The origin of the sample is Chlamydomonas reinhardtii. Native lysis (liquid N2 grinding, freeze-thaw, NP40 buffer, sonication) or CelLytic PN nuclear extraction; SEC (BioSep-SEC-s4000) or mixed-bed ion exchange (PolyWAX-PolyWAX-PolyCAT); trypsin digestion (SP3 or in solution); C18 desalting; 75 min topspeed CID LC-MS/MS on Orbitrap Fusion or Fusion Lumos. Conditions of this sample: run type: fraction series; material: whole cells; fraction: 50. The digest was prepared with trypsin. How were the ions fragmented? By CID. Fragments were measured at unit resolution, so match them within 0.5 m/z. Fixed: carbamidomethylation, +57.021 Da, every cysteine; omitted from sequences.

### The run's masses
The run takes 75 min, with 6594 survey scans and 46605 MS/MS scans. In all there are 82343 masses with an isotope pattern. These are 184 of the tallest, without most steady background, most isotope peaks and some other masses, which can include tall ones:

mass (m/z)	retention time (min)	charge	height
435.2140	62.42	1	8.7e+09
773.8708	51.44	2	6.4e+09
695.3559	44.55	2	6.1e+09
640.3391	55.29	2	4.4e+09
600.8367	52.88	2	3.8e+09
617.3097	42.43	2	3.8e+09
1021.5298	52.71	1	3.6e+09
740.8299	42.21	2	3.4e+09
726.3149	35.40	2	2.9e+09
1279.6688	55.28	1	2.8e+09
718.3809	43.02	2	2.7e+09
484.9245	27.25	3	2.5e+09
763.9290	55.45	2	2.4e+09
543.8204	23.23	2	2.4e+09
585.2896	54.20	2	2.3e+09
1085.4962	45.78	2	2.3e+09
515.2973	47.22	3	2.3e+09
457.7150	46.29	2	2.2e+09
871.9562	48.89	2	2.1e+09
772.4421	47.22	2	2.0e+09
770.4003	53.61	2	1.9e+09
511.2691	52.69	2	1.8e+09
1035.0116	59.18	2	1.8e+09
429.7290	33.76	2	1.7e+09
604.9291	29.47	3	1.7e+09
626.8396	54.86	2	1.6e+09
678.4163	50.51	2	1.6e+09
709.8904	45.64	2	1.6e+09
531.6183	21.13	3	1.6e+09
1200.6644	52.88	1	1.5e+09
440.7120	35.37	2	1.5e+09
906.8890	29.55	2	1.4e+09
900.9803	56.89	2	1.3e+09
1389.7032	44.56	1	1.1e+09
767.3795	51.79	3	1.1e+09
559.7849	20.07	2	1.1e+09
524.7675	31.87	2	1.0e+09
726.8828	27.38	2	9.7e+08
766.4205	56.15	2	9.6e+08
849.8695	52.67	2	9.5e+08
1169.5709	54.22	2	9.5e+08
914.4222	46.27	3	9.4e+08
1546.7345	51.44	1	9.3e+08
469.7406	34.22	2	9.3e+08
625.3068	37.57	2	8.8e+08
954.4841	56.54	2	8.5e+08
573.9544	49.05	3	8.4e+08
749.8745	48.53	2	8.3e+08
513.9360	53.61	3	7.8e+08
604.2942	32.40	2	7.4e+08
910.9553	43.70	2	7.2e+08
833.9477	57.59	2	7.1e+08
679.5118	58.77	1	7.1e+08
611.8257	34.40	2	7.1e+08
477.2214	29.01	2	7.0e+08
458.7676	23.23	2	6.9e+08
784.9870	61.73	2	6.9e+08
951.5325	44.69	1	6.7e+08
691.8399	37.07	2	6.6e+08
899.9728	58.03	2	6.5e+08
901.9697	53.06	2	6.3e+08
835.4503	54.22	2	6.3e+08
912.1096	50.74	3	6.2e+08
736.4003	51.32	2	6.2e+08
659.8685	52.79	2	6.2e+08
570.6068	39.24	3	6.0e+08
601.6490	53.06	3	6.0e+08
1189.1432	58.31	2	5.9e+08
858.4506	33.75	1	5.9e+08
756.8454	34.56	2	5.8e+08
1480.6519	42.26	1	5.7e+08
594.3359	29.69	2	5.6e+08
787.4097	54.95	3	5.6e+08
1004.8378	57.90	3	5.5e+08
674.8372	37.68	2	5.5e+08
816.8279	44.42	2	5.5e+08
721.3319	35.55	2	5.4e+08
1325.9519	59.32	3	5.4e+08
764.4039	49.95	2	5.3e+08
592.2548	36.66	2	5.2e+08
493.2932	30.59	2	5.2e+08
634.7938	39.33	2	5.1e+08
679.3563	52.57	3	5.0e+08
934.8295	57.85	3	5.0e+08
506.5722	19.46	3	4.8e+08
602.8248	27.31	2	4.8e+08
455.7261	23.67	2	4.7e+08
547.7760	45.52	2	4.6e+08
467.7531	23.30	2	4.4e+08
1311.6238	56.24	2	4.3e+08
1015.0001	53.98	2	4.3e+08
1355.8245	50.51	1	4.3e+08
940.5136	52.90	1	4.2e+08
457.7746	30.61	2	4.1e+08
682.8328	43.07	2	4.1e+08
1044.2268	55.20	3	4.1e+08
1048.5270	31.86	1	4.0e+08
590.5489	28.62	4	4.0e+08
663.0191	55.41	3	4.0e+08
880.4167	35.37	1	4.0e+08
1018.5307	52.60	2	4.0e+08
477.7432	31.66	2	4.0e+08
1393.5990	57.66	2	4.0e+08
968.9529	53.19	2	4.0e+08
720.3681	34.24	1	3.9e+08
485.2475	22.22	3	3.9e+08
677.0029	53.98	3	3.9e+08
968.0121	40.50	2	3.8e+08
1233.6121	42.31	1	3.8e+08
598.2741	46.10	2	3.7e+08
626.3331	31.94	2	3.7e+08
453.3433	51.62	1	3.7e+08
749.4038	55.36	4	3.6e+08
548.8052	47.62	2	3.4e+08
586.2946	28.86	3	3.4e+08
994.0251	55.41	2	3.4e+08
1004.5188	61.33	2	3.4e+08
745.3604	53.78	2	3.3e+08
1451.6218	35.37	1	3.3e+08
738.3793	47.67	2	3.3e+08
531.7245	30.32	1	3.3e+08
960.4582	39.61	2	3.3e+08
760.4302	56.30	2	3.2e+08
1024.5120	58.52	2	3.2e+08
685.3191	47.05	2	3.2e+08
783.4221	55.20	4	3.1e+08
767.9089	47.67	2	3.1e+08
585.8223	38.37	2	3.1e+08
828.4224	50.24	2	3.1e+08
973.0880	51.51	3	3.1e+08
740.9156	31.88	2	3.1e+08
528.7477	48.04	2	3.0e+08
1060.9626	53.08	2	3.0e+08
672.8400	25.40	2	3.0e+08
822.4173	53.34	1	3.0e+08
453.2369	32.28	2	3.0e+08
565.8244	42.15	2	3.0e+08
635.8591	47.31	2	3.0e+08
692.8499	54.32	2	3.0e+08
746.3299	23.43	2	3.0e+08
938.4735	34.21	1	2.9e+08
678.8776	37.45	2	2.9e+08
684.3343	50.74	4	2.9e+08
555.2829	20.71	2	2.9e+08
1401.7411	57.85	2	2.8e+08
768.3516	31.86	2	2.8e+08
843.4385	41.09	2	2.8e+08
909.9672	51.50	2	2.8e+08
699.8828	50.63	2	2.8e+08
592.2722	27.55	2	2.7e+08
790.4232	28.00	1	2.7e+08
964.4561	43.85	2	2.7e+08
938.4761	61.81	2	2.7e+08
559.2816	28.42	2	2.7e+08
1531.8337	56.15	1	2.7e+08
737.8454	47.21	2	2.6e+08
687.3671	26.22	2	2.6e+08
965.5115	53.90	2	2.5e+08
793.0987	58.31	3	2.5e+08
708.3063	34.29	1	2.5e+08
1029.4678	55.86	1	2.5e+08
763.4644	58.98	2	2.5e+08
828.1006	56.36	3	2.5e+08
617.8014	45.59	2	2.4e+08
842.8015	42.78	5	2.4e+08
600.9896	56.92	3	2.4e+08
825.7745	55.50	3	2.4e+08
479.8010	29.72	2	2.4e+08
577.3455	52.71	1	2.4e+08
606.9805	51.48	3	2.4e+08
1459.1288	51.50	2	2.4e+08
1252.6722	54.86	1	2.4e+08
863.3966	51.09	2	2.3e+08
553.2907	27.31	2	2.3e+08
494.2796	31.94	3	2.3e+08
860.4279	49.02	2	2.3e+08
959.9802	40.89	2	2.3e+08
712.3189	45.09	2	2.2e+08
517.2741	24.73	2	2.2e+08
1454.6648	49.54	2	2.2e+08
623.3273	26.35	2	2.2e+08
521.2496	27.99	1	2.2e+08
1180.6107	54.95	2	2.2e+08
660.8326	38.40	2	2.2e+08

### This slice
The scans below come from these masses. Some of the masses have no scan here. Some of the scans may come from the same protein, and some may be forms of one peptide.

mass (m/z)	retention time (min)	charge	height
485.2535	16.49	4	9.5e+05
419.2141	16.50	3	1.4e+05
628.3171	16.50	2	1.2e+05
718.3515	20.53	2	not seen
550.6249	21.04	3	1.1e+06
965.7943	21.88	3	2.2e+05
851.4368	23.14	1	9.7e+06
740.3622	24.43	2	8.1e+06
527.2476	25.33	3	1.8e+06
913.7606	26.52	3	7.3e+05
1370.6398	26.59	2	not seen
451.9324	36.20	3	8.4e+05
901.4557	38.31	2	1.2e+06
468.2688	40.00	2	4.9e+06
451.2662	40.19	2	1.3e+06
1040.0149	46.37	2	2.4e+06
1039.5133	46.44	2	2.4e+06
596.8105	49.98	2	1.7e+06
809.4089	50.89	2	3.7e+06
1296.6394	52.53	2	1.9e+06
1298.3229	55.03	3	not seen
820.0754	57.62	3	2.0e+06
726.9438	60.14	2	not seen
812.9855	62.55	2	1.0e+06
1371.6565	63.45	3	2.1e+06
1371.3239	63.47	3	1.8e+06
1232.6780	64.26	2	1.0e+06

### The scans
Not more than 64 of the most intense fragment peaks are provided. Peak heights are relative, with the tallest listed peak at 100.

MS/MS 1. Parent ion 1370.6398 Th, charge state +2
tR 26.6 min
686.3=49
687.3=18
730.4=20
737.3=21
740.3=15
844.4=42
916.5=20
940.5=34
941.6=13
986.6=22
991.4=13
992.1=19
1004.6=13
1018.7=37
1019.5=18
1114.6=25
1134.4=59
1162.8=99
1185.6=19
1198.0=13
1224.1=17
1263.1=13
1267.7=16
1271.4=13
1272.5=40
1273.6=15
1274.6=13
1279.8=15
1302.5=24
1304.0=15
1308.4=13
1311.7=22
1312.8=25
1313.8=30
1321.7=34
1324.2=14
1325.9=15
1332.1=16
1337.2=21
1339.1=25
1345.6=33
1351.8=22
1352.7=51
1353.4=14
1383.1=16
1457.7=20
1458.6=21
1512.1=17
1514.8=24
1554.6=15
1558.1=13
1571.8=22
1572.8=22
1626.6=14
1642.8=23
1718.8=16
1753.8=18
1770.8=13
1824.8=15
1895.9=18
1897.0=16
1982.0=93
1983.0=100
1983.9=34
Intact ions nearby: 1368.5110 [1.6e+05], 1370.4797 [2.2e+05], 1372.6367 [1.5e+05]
Proposed peptide: ASDAAGPSTPGGGAAGGGSGAAGAAAGTPGSAAAGR isolated at M+1 - 90%
From: Importin N-terminal domain-containing protein (CHLRE_02g084650v5, A0A2K3E0S6)
Explained peaks:
- 1983.0: y27 isotope
- 1162.8: y31 2+
- 1982.0: y27
- 1134.4: y30 2+
- 686.3: y8
- 844.4: y10
- 1321.7: b18-H2O
- 1313.8: y17
- 1114.6: y14
- 1514.8: y20
- 1642.8: y22
- 1572.8: y21 isotope
- 1571.8: y21
- 986.6: y12
- 1458.6: y19 isotope
- 730.4: a9
- 1457.7: y19
- 1185.6: y15
- 687.3: y8 isotope
- 1895.9: b26
- 1753.8: b24
- 1897.0: b26 isotope
- 1554.6: b21
- 1824.8: b25
- 740.3: b9-H2O
- 1770.8: y24
- 1198.0: y32 2+
- 991.4: y27 2+

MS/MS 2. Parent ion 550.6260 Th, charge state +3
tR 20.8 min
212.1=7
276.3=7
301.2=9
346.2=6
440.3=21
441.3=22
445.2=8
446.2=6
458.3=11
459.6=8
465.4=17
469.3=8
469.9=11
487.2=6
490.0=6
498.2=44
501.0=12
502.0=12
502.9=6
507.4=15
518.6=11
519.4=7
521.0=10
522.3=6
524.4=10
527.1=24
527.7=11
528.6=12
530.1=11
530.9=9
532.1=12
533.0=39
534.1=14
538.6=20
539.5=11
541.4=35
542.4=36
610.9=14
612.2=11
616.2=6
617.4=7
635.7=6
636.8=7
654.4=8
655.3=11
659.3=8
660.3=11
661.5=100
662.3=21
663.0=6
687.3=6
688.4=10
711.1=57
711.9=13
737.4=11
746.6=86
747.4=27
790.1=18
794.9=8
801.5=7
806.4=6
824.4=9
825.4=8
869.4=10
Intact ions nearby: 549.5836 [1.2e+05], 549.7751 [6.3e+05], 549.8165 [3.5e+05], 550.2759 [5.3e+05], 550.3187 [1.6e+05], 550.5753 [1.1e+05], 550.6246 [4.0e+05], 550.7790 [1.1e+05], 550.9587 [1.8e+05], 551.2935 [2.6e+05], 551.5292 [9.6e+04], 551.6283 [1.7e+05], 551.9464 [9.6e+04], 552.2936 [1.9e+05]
Proposed peptide: unassigned

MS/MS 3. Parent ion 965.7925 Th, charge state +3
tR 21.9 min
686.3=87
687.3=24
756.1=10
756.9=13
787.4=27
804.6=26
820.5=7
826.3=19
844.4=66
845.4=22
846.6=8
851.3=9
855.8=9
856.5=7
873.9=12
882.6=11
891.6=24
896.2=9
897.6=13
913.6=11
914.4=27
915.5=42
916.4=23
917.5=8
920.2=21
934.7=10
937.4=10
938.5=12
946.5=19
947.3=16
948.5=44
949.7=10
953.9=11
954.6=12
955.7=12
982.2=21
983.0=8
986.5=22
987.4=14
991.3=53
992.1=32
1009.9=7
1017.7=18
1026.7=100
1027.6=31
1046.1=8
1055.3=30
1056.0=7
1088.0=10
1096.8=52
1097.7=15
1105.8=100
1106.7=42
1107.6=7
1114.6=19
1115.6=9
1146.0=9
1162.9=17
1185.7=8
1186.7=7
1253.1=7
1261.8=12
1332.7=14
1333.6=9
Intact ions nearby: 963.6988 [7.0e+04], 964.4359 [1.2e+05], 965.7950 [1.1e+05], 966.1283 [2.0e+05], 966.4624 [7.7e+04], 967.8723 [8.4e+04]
Proposed peptide: RASDAAGPSTPGGGAAGGGSGAAGAAAGTPGSAAAGR - 90%
From: Importin N-terminal domain-containing protein (CHLRE_02g084650v5, A0A2K3E0S6)
Explained peaks:
- 1105.8: b29 2+
- 1026.7: b27 2+
- 686.3: y8
- 844.4: y10
- 991.3: y27 2+ or b26 2+
- 915.5: y11
- 1055.3: b28 2+
- 787.4: y9
- 914.4: b10 or y25 2+
- 687.3: y8 isotope
- 891.6: b23 2+
- 916.4: y11 isotope
- 845.4: y10 isotope
- 986.5: y12
- 920.2: b24 2+
- 1114.6: y14
- 1332.7: b35 2+
- 987.4: y12 isotope
- 1261.8: b33 2+
- 855.8: b22 2+
- 1115.6: y14 isotope
- 1046.1: b28-H2O 2+
- 1185.7: y15
- 820.5: b21 2+
- 1186.7: y15 isotope

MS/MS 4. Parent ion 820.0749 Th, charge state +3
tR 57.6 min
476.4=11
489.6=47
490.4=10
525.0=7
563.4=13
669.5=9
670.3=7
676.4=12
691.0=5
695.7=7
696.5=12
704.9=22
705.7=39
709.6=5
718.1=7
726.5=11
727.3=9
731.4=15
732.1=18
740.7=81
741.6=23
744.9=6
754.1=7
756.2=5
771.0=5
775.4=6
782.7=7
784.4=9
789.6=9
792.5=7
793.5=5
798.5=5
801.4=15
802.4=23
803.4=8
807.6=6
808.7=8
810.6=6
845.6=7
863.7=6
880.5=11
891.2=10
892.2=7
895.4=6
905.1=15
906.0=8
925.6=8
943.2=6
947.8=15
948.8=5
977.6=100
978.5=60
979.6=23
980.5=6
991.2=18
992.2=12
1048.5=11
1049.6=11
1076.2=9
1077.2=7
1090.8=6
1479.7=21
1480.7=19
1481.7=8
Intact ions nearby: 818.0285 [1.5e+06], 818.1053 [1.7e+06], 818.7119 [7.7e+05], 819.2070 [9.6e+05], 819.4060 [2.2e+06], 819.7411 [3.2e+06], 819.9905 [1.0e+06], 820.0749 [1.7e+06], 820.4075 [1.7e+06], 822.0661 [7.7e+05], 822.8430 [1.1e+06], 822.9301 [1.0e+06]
Proposed peptide: SAAEGLLHGWEADAAPGFLSGLMR isolated at M+2 - 90%
From: Importin N-terminal domain-containing protein (CHLRE_02g084650v5, A0A2K3E0S6)
Explained peaks:
- 977.6: y9
- 740.7: b15 2+
- 978.5: y9 isotope
- 489.6: y9 2+
- 802.4: y15-NH3 2+ or y15-H2O 2+
- 704.9: b14 2+
- 1479.7: b15
- 1480.7: b15 isotope
- 991.2: b20 2+
- 731.4: b15-H2O 2+
- 947.8: b19 2+
- 563.4: y5
- 676.4: y6
- 1048.5: y10
- 880.5: y8
- 476.4: y4
- 891.2: b18 2+
- 1076.2: b22 2+
- 669.5: b13 2+
- 718.1: y14 2+
- 525.0: y10 2+

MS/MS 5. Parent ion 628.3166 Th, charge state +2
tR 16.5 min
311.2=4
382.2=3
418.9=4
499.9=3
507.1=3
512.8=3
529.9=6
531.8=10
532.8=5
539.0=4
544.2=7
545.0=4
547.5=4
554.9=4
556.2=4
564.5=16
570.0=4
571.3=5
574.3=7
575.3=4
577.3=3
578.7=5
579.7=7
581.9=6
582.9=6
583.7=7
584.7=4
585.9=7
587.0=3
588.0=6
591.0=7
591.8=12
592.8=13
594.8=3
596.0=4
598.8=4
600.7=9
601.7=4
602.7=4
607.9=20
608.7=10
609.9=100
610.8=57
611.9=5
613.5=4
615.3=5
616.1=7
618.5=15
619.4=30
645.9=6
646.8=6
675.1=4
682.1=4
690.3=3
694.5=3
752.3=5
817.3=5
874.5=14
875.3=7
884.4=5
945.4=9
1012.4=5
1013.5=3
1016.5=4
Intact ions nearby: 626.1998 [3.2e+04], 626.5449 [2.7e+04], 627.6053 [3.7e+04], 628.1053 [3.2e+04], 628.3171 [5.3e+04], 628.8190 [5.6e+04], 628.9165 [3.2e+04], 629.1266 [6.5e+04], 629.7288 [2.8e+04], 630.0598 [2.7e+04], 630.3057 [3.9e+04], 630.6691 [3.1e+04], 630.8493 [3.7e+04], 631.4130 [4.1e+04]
Proposed peptide: PAAAAGGADSDKPK - 99%
From: Uncharacterized protein (CHLRE_17g712300v5, A0A2K3CPR2)
Explained peaks:
- 619.4: precursor-H2O 2+
- 874.5: y9
- 945.4: y10
- 875.3: y9 isotope
- 574.3: y5
- 1012.4: b12
- 884.4: b11
- 1016.5: y11
- 311.2: b4
- 382.2: b5
- 1013.5: b12 isotope

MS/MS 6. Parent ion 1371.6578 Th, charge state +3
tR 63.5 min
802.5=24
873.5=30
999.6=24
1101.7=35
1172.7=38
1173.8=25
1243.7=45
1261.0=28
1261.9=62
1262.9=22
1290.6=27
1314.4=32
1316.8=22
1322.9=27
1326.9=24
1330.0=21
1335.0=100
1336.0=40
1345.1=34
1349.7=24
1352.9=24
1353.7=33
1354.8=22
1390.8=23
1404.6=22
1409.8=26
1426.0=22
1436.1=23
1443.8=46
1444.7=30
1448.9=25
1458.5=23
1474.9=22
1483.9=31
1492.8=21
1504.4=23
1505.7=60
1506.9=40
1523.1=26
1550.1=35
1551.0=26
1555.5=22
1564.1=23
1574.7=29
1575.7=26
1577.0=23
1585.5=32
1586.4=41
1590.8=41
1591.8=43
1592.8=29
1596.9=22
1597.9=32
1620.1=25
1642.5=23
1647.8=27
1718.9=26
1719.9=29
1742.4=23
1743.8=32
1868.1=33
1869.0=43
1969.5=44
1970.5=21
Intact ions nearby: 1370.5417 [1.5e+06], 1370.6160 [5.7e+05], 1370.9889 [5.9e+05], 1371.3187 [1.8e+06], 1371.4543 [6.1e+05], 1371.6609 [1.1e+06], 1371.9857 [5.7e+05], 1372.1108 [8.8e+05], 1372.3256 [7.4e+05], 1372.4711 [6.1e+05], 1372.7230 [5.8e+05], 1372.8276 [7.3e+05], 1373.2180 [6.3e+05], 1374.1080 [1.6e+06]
Proposed peptide: VCSLAVQALADDAEFGADQSELDSLDFAADLAQDTVLAR isolated at M+2 - 55%; else VCSLAVQALADDAEFGADQ[Deamidated]SELDSLDFAADLAQDTVLAR isolated at M+1 - 35%
From: Importin N-terminal domain-containing protein (CHLRE_02g084650v5, A0A2K3E0S6)
Explained peaks, assuming the first:
- 1335.0: y25 2+
- 1505.7: y14 or b29 2+
- 1443.8: b14
- 1243.7: y12 or b12
- 1591.8: b15 isotope
- 1590.8: b15
- 1172.7: y11
- 1550.1: y29 2+
- 1101.7: y10
- 1868.1: b36-H2O 2+
- 1314.4: b13
- 1585.5: y30 2+
- 873.5: y8
- 1444.7: b14 isotope
- 1719.9: b17 isotope
- 1261.0: y24 2+
- 1647.8: b16
- 1718.9: b17
- 1173.8: y11 isotope
- 1620.1: b31 2+
- 802.5: y7
- 1390.8: y13
- 1426.0: b27-H2O 2+ or y27-H2O 2+

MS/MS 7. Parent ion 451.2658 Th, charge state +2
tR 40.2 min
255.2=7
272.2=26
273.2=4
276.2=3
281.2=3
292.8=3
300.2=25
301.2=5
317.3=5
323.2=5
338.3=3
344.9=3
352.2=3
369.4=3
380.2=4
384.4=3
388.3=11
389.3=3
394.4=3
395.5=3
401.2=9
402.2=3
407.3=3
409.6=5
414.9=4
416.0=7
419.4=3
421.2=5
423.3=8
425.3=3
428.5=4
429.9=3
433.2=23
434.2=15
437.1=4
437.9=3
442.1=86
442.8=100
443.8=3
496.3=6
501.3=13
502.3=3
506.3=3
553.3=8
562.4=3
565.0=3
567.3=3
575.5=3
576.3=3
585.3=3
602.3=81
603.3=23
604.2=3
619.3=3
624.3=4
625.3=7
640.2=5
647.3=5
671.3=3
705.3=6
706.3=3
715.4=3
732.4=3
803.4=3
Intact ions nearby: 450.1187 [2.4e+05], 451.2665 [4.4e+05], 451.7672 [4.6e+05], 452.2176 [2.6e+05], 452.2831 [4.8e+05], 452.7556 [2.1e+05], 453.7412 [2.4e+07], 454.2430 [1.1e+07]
Proposed peptide: WLTIAAAR - 98%
From: Importin N-terminal domain-containing protein (CHLRE_02g084650v5, A0A2K3E0S6)
Explained peaks:
- 442.1: precursor-H2O 2+
- 602.3: y6
- 272.2: a2
- 300.2: b2
- 603.3: y6 isotope
- 501.3: y5
- 388.3: y4
- 401.2: b3
- 317.3: y3
- 502.3: y5 isotope
- 389.3: y4 isotope
- 402.2: b3 isotope

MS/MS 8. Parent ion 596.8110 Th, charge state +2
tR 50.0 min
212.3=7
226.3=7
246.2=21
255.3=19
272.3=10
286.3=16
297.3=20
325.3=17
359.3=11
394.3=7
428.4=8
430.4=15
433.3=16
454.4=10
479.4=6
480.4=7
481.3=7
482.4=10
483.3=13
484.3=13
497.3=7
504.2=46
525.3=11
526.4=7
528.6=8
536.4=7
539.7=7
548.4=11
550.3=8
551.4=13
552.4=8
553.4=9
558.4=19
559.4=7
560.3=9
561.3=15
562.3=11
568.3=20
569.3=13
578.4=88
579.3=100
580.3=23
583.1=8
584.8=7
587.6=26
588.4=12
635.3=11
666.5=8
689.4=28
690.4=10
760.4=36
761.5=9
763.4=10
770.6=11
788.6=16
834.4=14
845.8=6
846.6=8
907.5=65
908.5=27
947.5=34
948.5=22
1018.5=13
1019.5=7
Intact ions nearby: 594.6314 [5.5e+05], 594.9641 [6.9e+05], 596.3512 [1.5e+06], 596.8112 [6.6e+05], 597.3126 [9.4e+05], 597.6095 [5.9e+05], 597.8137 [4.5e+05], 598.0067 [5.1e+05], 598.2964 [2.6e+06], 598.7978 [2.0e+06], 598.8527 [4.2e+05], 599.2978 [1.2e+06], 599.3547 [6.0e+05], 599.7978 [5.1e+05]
Proposed peptide: DAVFAMQALAR - 99%
From: Uncharacterized protein (CHLRE_17g712300v5, A0A2K3CPR2)
Explained peaks:
- 907.5: y8
- 504.2: b5 or y9 2+
- 760.4: y7
- 947.5: b9
- 689.4: y6
- 908.5: y8 isotope
- 948.5: b9 isotope
- 246.2: y2
- 558.4: y5
- 286.3: b3
- 433.3: b4
- 430.4: y4
- 834.4: b8
- 1018.5: b10
- 359.3: y3
- 635.3: b6
- 763.4: b7
- 690.4: y6 isotope
- 454.4: y8 2+
- 761.5: y7 isotope
- 1019.5: b10 isotope
- 539.7: y10 2+
- 559.4: y5 isotope

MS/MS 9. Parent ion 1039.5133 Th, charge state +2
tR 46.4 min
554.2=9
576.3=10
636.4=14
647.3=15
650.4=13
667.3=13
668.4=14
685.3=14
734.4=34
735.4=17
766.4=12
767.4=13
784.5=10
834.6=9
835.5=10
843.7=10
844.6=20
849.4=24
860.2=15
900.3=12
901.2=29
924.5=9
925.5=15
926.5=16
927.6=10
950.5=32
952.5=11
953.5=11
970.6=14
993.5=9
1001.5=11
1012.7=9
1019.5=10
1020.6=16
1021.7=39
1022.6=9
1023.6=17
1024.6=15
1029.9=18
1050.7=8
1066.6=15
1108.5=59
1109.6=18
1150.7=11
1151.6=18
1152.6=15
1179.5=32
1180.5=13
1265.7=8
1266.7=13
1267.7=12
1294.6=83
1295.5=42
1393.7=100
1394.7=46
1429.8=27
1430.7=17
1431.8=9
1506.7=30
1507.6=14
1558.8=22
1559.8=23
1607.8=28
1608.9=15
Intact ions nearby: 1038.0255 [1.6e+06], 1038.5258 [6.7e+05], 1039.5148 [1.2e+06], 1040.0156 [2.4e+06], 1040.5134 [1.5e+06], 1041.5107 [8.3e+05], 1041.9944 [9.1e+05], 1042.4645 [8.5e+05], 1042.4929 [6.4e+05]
Proposed peptide: VSGNLTIVDAASTDSAMQAAR - 99%
From: Pyridoxamine 5'-phosphate oxidase Alr4036 family FMN-binding domain-containing protein (CHLRE_02g095100v5, A0A2K3E1W4)
Explained peaks:
- 1393.7: y14
- 1294.6: y13
- 1108.5: y11
- 1394.7: y14 isotope
- 1295.5: y13 isotope
- 734.4: y7
- 950.5: y9
- 1179.5: y12
- 1506.7: y15
- 1607.8: y16
- 849.4: y8
- 1109.6: y11 isotope
- 735.4: y7 isotope
- 1023.6: b11-H2O
- 647.3: y6
- 1608.9: y16 isotope
- 970.6: b10
- 1507.6: y15 isotope
- 685.3: b7
- 668.4: b7-NH3
- 667.3: b7-H2O
- 1180.5: y12 isotope
- 767.4: b8-NH3
- 766.4: b8-H2O
- 952.5: b10-H2O
- 784.5: b8
- 576.3: y5
- 554.2: b6-H2O

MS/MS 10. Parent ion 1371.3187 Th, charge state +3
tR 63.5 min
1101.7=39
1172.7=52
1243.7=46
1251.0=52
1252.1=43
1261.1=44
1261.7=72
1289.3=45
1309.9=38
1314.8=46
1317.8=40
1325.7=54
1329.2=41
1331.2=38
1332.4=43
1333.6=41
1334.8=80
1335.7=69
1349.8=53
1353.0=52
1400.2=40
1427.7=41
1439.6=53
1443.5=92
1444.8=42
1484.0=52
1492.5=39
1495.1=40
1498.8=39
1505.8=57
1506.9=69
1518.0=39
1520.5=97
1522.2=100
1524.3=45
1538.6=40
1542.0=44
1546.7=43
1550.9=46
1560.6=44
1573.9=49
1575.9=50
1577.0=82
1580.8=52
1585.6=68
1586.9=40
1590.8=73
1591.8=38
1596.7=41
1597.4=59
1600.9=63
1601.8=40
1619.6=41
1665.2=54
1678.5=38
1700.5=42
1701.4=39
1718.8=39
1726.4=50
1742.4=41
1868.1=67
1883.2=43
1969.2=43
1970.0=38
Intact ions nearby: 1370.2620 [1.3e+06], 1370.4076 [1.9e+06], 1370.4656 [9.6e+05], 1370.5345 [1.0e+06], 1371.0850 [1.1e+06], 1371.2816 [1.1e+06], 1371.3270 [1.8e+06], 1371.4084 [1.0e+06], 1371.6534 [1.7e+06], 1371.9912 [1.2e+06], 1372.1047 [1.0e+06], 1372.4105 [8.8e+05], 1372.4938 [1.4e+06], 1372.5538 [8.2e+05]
Proposed peptide: VCSLAVQALADDAEFGADQSELDSLDFAADLAQDTVLAR isolated at M+1 - 40%; else something else - 60%
From: Importin N-terminal domain-containing protein (CHLRE_02g084650v5, A0A2K3E0S6), if the peptide is right
Explained peaks:
- 1334.8: y25 2+
- 1590.8: b15
- 1585.6: y30 2+
- 1505.8: y14
- 1172.7: y11
- 1243.7: y12
- 1261.1: y24 2+
- 1969.2: b38 2+
- 1883.2: y36 2+
- 1492.5: y28 2+
- 1101.7: y10
- 1718.8: b17
- 1591.8: b15 isotope

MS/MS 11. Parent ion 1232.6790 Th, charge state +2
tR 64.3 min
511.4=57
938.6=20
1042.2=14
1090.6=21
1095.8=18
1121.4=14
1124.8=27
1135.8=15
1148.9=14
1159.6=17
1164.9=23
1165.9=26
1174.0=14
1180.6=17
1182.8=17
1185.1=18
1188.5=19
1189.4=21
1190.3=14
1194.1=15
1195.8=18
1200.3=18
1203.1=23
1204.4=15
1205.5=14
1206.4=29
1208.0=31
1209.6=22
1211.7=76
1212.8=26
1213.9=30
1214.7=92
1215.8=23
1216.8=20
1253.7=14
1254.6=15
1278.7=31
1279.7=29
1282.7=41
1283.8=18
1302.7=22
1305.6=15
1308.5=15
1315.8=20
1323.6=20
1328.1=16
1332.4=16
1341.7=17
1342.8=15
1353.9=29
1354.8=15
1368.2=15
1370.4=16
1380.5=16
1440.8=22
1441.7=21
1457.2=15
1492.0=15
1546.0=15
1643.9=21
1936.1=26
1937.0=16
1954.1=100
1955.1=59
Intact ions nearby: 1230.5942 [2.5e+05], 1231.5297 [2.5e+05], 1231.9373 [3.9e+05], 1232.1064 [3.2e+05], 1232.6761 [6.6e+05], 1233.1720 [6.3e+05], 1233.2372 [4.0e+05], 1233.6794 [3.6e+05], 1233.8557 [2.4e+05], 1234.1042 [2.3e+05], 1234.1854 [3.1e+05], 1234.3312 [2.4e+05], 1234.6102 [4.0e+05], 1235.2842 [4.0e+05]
Proposed peptide: SENLLQLLLSAASWDAQLPPAVK - 90%
From: Importin N-terminal domain-containing protein (CHLRE_02g084650v5, A0A2K3E0S6)
Explained peaks:
- 1954.1: b18
- 1211.7: y11
- 1955.1: b18 isotope
- 511.4: y5
- 1282.7: y12
- 1353.9: y13
- 1124.8: y10 or y21 2+
- 1936.1: b18-H2O
- 1212.8: y11 isotope
- 1440.8: y14
- 1441.7: y14 isotope
- 1189.4: y22 2+
- 938.6: y9
- 1283.8: y12 isotope
- 1182.8: b11
- 1937.0: b18-H2O isotope
- 1354.8: y13 isotope
- 1253.7: b12

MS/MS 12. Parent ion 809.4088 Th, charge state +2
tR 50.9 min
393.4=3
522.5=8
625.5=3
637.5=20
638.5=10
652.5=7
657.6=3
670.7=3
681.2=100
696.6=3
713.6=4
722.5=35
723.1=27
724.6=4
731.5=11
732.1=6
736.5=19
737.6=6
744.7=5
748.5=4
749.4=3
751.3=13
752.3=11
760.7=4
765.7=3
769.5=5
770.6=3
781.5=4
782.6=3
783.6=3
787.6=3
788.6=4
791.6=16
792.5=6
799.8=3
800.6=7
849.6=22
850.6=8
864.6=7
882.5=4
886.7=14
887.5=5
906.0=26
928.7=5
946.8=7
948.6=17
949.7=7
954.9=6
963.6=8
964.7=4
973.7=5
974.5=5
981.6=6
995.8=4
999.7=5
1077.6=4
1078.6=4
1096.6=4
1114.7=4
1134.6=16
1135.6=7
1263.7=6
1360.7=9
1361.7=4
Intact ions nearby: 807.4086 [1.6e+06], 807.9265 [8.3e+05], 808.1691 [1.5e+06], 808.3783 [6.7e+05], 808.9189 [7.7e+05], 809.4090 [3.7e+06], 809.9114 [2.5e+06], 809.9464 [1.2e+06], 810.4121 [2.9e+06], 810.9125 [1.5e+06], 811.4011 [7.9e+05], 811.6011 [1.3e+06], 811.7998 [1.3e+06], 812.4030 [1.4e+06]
Proposed peptide: VGTPEGEVLVDEAFR - 99%
From: Importin N-terminal domain-containing protein (CHLRE_02g084650v5, A0A2K3E0S6)
Explained peaks:
- 681.2: y12 2+
- 722.5: y13-H2O 2+
- 849.6: y7
- 637.5: y5
- 736.5: y6
- 948.6: y8
- 1134.6: y10
- 731.5: y13 2+
- 638.5: y5 isotope
- 1360.7: y12
- 522.5: y4
- 963.6: b10-H2O
- 850.6: y7 isotope
- 864.6: b9-H2O
- 652.5: b7-H2O
- 949.7: y8 isotope
- 1135.6: y10 isotope
- 800.6: precursor-H2O 2+
- 1263.7: y11
- 737.6: y6 isotope
- 981.6: b10
- 769.5: b8
- 1361.7: y12 isotope
- 1078.6: b11-H2O
- 1077.6: y9
- 882.5: b9
- 964.7: b10-H2O isotope
- 1096.6: b11
- 770.6: b8 isotope
- 393.4: y3

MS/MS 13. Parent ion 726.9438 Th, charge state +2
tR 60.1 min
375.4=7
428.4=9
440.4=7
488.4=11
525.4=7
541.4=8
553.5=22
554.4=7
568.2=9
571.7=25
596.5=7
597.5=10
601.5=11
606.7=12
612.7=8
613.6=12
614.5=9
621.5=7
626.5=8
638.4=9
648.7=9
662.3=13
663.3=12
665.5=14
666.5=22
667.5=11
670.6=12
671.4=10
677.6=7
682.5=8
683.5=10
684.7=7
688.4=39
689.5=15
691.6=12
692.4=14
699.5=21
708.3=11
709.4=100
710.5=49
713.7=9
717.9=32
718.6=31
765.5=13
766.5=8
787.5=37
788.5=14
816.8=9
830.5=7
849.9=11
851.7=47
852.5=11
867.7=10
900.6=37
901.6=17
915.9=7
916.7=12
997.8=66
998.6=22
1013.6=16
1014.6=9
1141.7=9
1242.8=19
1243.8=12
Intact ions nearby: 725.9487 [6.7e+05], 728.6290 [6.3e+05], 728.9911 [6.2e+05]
Proposed peptide: PLTQLLVSLLAER - 99%
From: Uncharacterized protein (CHLRE_17g712300v5, A0A2K3CPR2)
Explained peaks:
- 688.4: y6
- 787.5: y7
- 900.6: y8
- 717.9: precursor-H2O 2+
- 553.5: b5
- 666.5: b6
- 1242.8: y11
- 901.6: y8 isotope
- 1013.6: y9
- 689.5: y6 isotope
- 788.5: y7 isotope
- 765.5: b7
- 1243.8: y11 isotope
- 667.5: b6 isotope
- 601.5: y5
- 488.4: y4
- 638.4: a6
- 1014.6: y9 isotope
- 1141.7: y10
- 766.5: b7 isotope
- 440.4: b4
- 525.4: a5
- 375.4: y3
- 554.4: b5 isotope

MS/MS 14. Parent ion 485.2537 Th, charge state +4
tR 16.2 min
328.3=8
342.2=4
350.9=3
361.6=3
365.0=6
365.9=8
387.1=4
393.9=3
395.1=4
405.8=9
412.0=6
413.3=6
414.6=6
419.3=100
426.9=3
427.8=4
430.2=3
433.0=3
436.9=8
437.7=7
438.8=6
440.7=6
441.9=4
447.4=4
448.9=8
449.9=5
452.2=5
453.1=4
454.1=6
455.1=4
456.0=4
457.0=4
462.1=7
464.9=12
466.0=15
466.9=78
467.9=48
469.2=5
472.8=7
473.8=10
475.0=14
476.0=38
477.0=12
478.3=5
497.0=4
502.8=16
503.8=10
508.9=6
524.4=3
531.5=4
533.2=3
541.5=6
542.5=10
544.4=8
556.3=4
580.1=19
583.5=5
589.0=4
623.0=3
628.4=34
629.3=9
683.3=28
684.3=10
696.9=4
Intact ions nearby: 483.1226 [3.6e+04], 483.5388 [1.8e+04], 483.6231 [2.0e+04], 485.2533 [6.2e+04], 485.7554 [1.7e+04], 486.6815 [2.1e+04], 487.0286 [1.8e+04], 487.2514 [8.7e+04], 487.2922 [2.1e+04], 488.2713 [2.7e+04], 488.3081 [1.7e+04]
Proposed peptide: AEAKPSVPAAAAGGADSDKPK - 98%
From: Uncharacterized protein (CHLRE_17g712300v5, A0A2K3CPR2)
Explained peaks:
- 419.3: y14 3+
- 628.4: y14 2+
- 683.3: b7
- 580.1: y13 2+ or y19 3+
- 684.3: b7 isotope
- 544.4: y12 2+

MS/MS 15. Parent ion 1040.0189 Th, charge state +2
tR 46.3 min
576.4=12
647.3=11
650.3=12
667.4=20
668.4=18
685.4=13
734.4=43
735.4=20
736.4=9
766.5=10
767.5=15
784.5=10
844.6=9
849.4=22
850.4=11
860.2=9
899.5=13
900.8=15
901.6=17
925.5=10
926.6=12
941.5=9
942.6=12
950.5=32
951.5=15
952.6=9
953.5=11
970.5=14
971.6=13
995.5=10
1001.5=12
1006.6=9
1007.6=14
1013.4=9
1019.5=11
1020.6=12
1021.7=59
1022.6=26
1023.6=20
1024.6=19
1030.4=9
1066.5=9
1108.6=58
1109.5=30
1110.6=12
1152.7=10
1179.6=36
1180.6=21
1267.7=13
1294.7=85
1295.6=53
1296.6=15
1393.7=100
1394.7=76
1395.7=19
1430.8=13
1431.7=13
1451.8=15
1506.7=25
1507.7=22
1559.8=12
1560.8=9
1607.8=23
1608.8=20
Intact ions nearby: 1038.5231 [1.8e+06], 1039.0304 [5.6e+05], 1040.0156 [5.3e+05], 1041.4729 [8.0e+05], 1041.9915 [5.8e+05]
Proposed peptide: VSGNLTIVDAASTDSAMQAAR isolated at M+1 - 99%
From: Pyridoxamine 5'-phosphate oxidase Alr4036 family FMN-binding domain-containing protein (CHLRE_02g095100v5, A0A2K3E1W4)
Explained peaks:
- 1393.7: y14
- 1294.7: y13
- 1394.7: y14 isotope
- 1108.6: y11
- 1295.6: y13 isotope
- 734.4: y7
- 1179.6: y12
- 950.5: y9
- 1109.5: y11 isotope
- 1506.7: y15
- 1607.8: y16
- 1507.7: y15 isotope
- 849.4: y8
- 1180.6: y12 isotope
- 1608.8: y16 isotope
- 735.4: y7 isotope
- 667.4: b7-H2O
- 767.5: b8-NH3
- 951.5: y9 isotope
- 970.5: b10
- 685.4: b7
- 899.5: b9
- 576.4: y5
- 942.6: a10
- 1019.5: y10-H2O
- 647.3: y6
- 953.5: b10-NH3
- 850.4: y8 isotope
- 766.5: b8-H2O
- 784.5: b8
- 1030.4: precursor-H2O 2+

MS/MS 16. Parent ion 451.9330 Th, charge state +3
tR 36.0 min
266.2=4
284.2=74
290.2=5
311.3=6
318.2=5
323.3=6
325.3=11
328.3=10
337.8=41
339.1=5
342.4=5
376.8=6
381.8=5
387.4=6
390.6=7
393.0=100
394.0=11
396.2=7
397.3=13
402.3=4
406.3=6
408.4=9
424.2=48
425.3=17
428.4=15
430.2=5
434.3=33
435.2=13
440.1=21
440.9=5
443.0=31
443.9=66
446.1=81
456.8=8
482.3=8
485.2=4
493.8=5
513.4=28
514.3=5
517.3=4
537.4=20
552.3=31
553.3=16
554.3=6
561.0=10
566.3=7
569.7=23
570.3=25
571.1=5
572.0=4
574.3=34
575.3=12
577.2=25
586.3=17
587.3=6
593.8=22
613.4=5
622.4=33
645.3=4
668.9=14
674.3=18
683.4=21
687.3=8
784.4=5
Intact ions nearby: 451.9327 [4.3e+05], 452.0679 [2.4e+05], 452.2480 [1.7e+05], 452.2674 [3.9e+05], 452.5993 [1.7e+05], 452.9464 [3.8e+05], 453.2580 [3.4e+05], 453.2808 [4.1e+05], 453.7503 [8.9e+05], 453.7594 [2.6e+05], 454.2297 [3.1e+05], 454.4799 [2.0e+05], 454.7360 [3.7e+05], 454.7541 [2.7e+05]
Proposed peptide: QSLLGAPLGDVKR - 99%
From: Uncharacterized protein (CHLRE_17g712300v5, A0A2K3CPR2)
Explained peaks:
- 393.0: y7 2+
- 446.1: precursor-H2O 3+
- 424.2: b4-H2O
- 574.3: y5
- 513.4: y10 2+
- 570.3: b6
- 569.7: y11 2+
- 425.3: b4-H2O isotope
- 428.4: y8 2+
- 575.3: y5 isotope
- 325.3: b7-H2O 2+
- 482.3: b5-NH3
- 687.3: y6
- 456.8: y9 2+
- 613.4: y12 2+
- 784.4: y7
- 402.3: y3
- 517.3: y4

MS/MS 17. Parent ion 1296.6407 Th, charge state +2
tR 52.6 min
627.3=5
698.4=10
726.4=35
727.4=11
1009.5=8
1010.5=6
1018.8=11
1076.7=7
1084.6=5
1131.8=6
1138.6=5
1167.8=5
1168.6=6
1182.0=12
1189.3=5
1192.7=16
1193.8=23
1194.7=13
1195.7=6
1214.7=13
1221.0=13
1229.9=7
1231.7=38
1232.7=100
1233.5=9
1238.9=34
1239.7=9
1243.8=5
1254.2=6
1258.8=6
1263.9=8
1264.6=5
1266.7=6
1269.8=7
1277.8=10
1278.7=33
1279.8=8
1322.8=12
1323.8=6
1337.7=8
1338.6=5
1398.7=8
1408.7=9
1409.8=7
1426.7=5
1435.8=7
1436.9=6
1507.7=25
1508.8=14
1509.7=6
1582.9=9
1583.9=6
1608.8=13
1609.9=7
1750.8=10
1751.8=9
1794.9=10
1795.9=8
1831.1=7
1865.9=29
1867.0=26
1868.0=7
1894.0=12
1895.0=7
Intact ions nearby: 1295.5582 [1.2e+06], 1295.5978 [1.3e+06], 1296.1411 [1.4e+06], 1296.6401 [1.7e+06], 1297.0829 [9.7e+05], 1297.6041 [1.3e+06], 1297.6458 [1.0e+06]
Proposed peptide: RQEAAAVPADEGAAAVTWVEEPINP isolated at M+1 - 99%
From: Pyridoxamine 5'-phosphate oxidase Alr4036 family FMN-binding domain-containing protein (CHLRE_02g095100v5, A0A2K3E1W4)
Explained peaks:
- 726.4: b7
- 1238.9: b24 2+
- 1865.9: y18
- 1867.0: y18 isotope
- 1507.7: b16
- 1508.8: b16 isotope
- 1608.8: b17
- 1894.0: b19
- 727.4: b7 isotope
- 1794.9: b18
- 1750.8: y17-H2O
- 698.4: y6 or a7
- 1582.9: y15
- 1751.8: y17-H2O isotope
- 1408.7: b15
- 1337.7: b14
- 1795.9: b18 isotope
- 1009.5: b10
- 1895.0: b19 isotope
- 1435.8: y14-H2O
- 1409.8: b15 isotope
- 1609.9: b17 isotope
- 1010.5: b10 isotope
- 1436.9: y14-H2O isotope
- 1583.9: y15 isotope
- 1266.7: b13
- 627.3: b6
- 1084.6: y9
- 1338.6: b14 isotope
- 1138.6: b11

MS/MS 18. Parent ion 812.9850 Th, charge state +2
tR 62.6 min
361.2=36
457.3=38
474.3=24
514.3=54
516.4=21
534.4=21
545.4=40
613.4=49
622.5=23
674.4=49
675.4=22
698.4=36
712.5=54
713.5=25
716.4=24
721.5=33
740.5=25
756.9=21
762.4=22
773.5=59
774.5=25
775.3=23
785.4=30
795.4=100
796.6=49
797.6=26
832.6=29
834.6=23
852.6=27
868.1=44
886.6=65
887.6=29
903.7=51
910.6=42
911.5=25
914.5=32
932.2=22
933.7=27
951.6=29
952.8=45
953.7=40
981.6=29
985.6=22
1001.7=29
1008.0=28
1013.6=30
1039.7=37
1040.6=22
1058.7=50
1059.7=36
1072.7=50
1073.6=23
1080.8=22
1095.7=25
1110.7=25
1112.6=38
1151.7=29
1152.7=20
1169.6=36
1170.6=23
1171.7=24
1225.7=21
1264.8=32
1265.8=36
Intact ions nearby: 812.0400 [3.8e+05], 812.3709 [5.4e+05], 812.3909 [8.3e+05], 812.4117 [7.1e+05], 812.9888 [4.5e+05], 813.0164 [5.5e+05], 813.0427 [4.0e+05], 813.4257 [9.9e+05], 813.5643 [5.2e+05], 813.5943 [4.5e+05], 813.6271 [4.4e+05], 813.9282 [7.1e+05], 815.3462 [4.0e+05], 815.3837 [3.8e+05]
Proposed peptide: VLQLVSVLVEALGER - 99%
From: Importin N-terminal domain-containing protein (CHLRE_02g084650v5, A0A2K3E0S6)
Explained peaks:
- 886.6: y8
- 773.5: y7
- 1072.7: y10
- 674.4: y6
- 545.4: y5
- 361.2: y3
- 1264.8: b12
- 1151.7: b11
- 887.6: y8 isotope
- 951.6: b9
- 933.7: b9-H2O
- 852.6: b8
- 774.5: y7 isotope
- 474.3: y4
- 1171.7: y11
- 1073.6: y10 isotope
- 622.5: b6-H2O
- 834.6: b8-H2O
- 1080.8: b10
- 985.6: y9
- 675.4: y6 isotope
- 1152.7: b11 isotope

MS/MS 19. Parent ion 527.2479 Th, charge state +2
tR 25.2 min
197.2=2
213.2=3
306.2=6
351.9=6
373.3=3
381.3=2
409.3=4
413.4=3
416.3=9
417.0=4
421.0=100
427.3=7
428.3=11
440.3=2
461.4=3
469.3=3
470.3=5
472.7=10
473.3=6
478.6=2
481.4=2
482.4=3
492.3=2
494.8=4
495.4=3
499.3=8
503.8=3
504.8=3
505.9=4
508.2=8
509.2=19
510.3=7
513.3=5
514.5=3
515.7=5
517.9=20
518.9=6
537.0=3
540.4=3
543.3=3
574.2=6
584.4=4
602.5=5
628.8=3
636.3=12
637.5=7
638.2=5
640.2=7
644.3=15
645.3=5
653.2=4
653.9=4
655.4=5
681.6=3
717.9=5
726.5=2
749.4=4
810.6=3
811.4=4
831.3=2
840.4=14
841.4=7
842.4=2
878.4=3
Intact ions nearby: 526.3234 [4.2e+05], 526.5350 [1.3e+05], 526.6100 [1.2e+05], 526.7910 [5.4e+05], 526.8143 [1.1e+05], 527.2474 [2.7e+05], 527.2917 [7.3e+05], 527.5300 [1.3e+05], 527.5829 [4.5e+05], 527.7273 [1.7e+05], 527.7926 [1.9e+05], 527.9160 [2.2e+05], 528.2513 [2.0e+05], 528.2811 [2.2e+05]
Proposed peptide: not identified

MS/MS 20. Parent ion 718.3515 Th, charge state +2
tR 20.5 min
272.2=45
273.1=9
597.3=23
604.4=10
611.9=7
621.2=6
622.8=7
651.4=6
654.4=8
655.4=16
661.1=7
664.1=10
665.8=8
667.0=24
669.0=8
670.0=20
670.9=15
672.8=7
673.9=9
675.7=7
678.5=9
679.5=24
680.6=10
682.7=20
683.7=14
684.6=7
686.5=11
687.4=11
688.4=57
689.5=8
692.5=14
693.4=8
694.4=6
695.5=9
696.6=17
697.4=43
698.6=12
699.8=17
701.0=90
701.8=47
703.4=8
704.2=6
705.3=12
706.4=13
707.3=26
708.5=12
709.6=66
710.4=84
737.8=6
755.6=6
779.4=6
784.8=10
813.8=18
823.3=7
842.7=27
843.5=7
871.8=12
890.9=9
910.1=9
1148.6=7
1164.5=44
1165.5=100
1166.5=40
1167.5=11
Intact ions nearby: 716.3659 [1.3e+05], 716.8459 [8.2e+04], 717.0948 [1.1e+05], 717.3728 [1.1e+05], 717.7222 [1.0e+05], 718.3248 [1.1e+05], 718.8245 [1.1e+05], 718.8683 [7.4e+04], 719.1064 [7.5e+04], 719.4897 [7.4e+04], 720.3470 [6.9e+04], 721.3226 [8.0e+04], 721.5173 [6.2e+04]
Proposed peptide: no peptide assigned

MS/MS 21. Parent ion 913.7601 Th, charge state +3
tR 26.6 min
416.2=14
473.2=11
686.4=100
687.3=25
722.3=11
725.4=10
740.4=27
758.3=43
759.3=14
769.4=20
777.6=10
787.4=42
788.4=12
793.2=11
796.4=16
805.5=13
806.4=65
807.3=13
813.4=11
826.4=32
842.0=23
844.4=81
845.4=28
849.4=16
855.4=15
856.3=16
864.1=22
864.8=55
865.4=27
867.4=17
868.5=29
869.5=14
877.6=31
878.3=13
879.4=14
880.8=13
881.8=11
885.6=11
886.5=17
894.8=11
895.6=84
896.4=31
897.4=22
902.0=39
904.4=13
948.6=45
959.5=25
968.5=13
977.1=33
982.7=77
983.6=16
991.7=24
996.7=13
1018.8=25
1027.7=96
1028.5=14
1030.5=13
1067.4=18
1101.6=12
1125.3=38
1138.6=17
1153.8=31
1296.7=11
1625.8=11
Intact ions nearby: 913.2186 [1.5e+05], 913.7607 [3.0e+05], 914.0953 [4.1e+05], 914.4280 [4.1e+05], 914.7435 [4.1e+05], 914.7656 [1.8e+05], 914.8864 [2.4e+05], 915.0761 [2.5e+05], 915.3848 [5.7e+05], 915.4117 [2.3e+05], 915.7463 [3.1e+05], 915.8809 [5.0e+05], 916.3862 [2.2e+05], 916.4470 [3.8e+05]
Relative to scan 3, this peptide measures about 156.10 Da lighter. Shared peaks include scan 3's y8, y9 and y10. Moved by the same mass, divided by the ion's charge: that scan's b24 2+ to 842.0 (b23 2+ here), b27 2+ to 948.6 (b26 2+ here), b28 2+ to 977.1 (b27 2+ here), b29 2+ to 1027.7 (b28 2+ here).
Proposed peptide: ASDAAGPSTPGGGAAGGGSGAAGAAAGTPGSAAAGR - 90%
From: Importin N-terminal domain-containing protein (CHLRE_02g084650v5, A0A2K3E0S6)
Explained peaks:
- 686.4: y8
- 1027.7: b28 2+
- 844.4: y10
- 948.6: b26 2+
- 758.3: b9
- 787.4: y9
- 977.1: b27 2+
- 877.6: b24 2+
- 868.5: b24-H2O 2+
- 845.4: y10 isotope
- 740.4: b9-H2O
- 687.3: y8 isotope
- 991.7: y27 2+
- 842.0: b23 2+
- 855.4: b10
- 416.2: b5
- 759.3: b9 isotope
- 788.4: y9 isotope
- 1625.8: b22
- 473.2: b6

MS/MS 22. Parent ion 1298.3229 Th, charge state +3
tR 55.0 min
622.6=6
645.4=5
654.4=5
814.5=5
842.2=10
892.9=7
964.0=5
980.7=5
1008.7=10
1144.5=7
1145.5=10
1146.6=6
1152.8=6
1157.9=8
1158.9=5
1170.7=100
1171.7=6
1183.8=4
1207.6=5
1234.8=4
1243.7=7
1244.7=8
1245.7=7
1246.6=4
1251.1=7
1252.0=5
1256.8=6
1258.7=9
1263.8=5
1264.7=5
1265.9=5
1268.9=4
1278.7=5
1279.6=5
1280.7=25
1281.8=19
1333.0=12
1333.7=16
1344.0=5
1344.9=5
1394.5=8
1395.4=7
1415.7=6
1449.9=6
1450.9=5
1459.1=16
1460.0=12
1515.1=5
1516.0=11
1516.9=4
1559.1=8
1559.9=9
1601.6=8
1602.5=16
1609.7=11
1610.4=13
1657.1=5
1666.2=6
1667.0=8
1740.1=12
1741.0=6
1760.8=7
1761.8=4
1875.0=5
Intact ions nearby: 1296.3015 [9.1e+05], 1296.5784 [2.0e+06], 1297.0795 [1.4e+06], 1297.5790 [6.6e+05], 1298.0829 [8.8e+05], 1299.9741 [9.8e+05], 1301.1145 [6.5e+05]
Proposed peptide: ASVGVFLTSLETDASVSDADAATPTGLAPAGPGTRPYTAR isolated at M+2 - 90%
From: Uncharacterized protein (CHLRE_17g712300v5, A0A2K3CPR2)
Explained peaks:
- 1459.1: y30 2+
- 1609.7: y33 2+
- 842.2: y17 2+
- 1559.1: y32 2+
- 1157.9: y24 2+
- 1394.5: y29 2+
- 1243.7: y12
- 1144.5: b24-H2O 2+

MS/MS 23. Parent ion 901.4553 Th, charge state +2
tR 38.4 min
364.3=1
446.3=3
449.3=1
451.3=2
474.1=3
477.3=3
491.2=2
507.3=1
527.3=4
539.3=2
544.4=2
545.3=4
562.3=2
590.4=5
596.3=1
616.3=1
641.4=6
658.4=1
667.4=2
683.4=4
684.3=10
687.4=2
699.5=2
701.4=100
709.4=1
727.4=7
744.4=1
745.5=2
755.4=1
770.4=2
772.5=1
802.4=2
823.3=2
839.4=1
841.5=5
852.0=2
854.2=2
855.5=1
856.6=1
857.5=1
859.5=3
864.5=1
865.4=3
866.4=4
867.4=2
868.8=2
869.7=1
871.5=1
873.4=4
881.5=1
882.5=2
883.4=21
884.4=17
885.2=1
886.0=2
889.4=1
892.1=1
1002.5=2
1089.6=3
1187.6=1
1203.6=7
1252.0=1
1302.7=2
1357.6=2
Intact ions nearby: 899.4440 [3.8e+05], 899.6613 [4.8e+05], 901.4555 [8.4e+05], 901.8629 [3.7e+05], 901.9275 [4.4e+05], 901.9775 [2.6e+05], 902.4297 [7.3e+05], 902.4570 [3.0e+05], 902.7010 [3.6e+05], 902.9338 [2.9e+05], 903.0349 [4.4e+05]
Proposed peptide: SVSSLAAAGAEGGGPSGGGKGK - 70%; else something else - 30%
From: Tudor domain-containing protein (CHLRE_12g484650v5, A0A2K3D1P0), if the peptide is right
Explained peaks:
- 590.4: y7
- 841.5: y11-NH3
- 527.3: b6-H2O
- 545.3: b6
- 474.1: b5

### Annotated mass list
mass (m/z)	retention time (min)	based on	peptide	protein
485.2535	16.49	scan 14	AEAKPSVPAAAAGGADSDKPK	Uncharacterized protein (A0A2K3CPR2)
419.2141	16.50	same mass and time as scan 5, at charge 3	PAAAAGGADSDKPK	Uncharacterized protein (A0A2K3CPR2)
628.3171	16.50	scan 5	PAAAAGGADSDKPK	Uncharacterized protein (A0A2K3CPR2)
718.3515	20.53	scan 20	unknown	-
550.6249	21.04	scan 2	unknown	-
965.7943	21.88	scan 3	RASDAAGPSTPGGGAAGGGSGAAGAAAGTPGSAAAGR	Importin N-terminal domain-containing protein (A0A2K3E0S6)
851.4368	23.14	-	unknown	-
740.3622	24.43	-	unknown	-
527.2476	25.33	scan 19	unknown	-
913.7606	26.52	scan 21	ASDAAGPSTPGGGAAGGGSGAAGAAAGTPGSAAAGR	Importin N-terminal domain-containing protein (A0A2K3E0S6)
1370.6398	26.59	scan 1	ASDAAGPSTPGGGAAGGGSGAAGAAAGTPGSAAAGR isolated at M+1	Importin N-terminal domain-containing protein (A0A2K3E0S6)
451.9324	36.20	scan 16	QSLLGAPLGDVKR	Uncharacterized protein (A0A2K3CPR2)
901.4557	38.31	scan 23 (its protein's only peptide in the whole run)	SVSSLAAAGAEGGGPSGGGKGK (uncertain)	Tudor domain-containing protein (A0A2K3D1P0), if the peptide is right (rests on one peptide)
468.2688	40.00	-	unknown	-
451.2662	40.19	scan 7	WLTIAAAR	Importin N-terminal domain-containing protein (A0A2K3E0S6)
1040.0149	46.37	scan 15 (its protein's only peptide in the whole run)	VSGNLTIVDAASTDSAMQAAR isolated at M+1	Pyridoxamine 5'-phosphate oxidase Alr4036 family FMN-binding domain-containing protein (A0A2K3E1W4) (rests on one peptide)
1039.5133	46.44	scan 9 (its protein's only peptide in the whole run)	VSGNLTIVDAASTDSAMQAAR	Pyridoxamine 5'-phosphate oxidase Alr4036 family FMN-binding domain-containing protein (A0A2K3E1W4) (rests on one peptide)
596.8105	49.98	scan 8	DAVFAMQALAR	Uncharacterized protein (A0A2K3CPR2)
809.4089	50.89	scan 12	VGTPEGEVLVDEAFR	Importin N-terminal domain-containing protein (A0A2K3E0S6)
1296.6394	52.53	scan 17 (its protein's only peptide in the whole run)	RQEAAAVPADEGAAAVTWVEEPINP isolated at M+1	Pyridoxamine 5'-phosphate oxidase Alr4036 family FMN-binding domain-containing protein (A0A2K3E1W4) (rests on one peptide)
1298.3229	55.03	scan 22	ASVGVFLTSLETDASVSDADAATPTGLAPAGPGTRPYTAR isolated at M+2	Uncharacterized protein (A0A2K3CPR2)
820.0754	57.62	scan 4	SAAEGLLHGWEADAAPGFLSGLMR isolated at M+2	Importin N-terminal domain-containing protein (A0A2K3E0S6)
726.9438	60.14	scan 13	PLTQLLVSLLAER	Uncharacterized protein (A0A2K3CPR2)
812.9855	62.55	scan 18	VLQLVSVLVEALGER	Importin N-terminal domain-containing protein (A0A2K3E0S6)
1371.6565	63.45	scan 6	VCSLAVQALADDAEFGADQSELDSLDFAADLAQDTVLAR isolated at M+2 (uncertain)	Importin N-terminal domain-containing protein (A0A2K3E0S6)
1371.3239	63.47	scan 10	VCSLAVQALADDAEFGADQSELDSLDFAADLAQDTVLAR isolated at M+1 (only a guess)	Importin N-terminal domain-containing protein (A0A2K3E0S6), if the peptide is right
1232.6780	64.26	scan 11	SENLLQLLLSAASWDAQLPPAVK	Importin N-terminal domain-containing protein (A0A2K3E0S6)

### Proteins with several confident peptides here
- Scans 1, 3, 4, 6, 7, 11, 12, 18 and 21: 8 peptides of Importin N-terminal domain-containing protein (CHLRE_02g084650v5, A0A2K3E0S6). These scans cover residues 48-71, 155-177, 749-763, 807-843, 911-925, 1177-1184 and 1231-1269 of its 1377 residues. Scan 10 may belong here too.
- Scans 5, 8, 13, 14, 16 and 22: 6 peptides of Uncharacterized protein (CHLRE_17g712300v5, A0A2K3CPR2). These scans cover residues 359-371, 382-392, 403-442, 465-477 and 804-824 of its 995 residues.
- Scans 9, 15 and 17: 2 peptides of Pyridoxamine 5'-phosphate oxidase Alr4036 family FMN-binding domain-containing protein (CHLRE_02g095100v5, A0A2K3E1W4). These scans cover residues 29-49 and 121-145 of its 145 residues.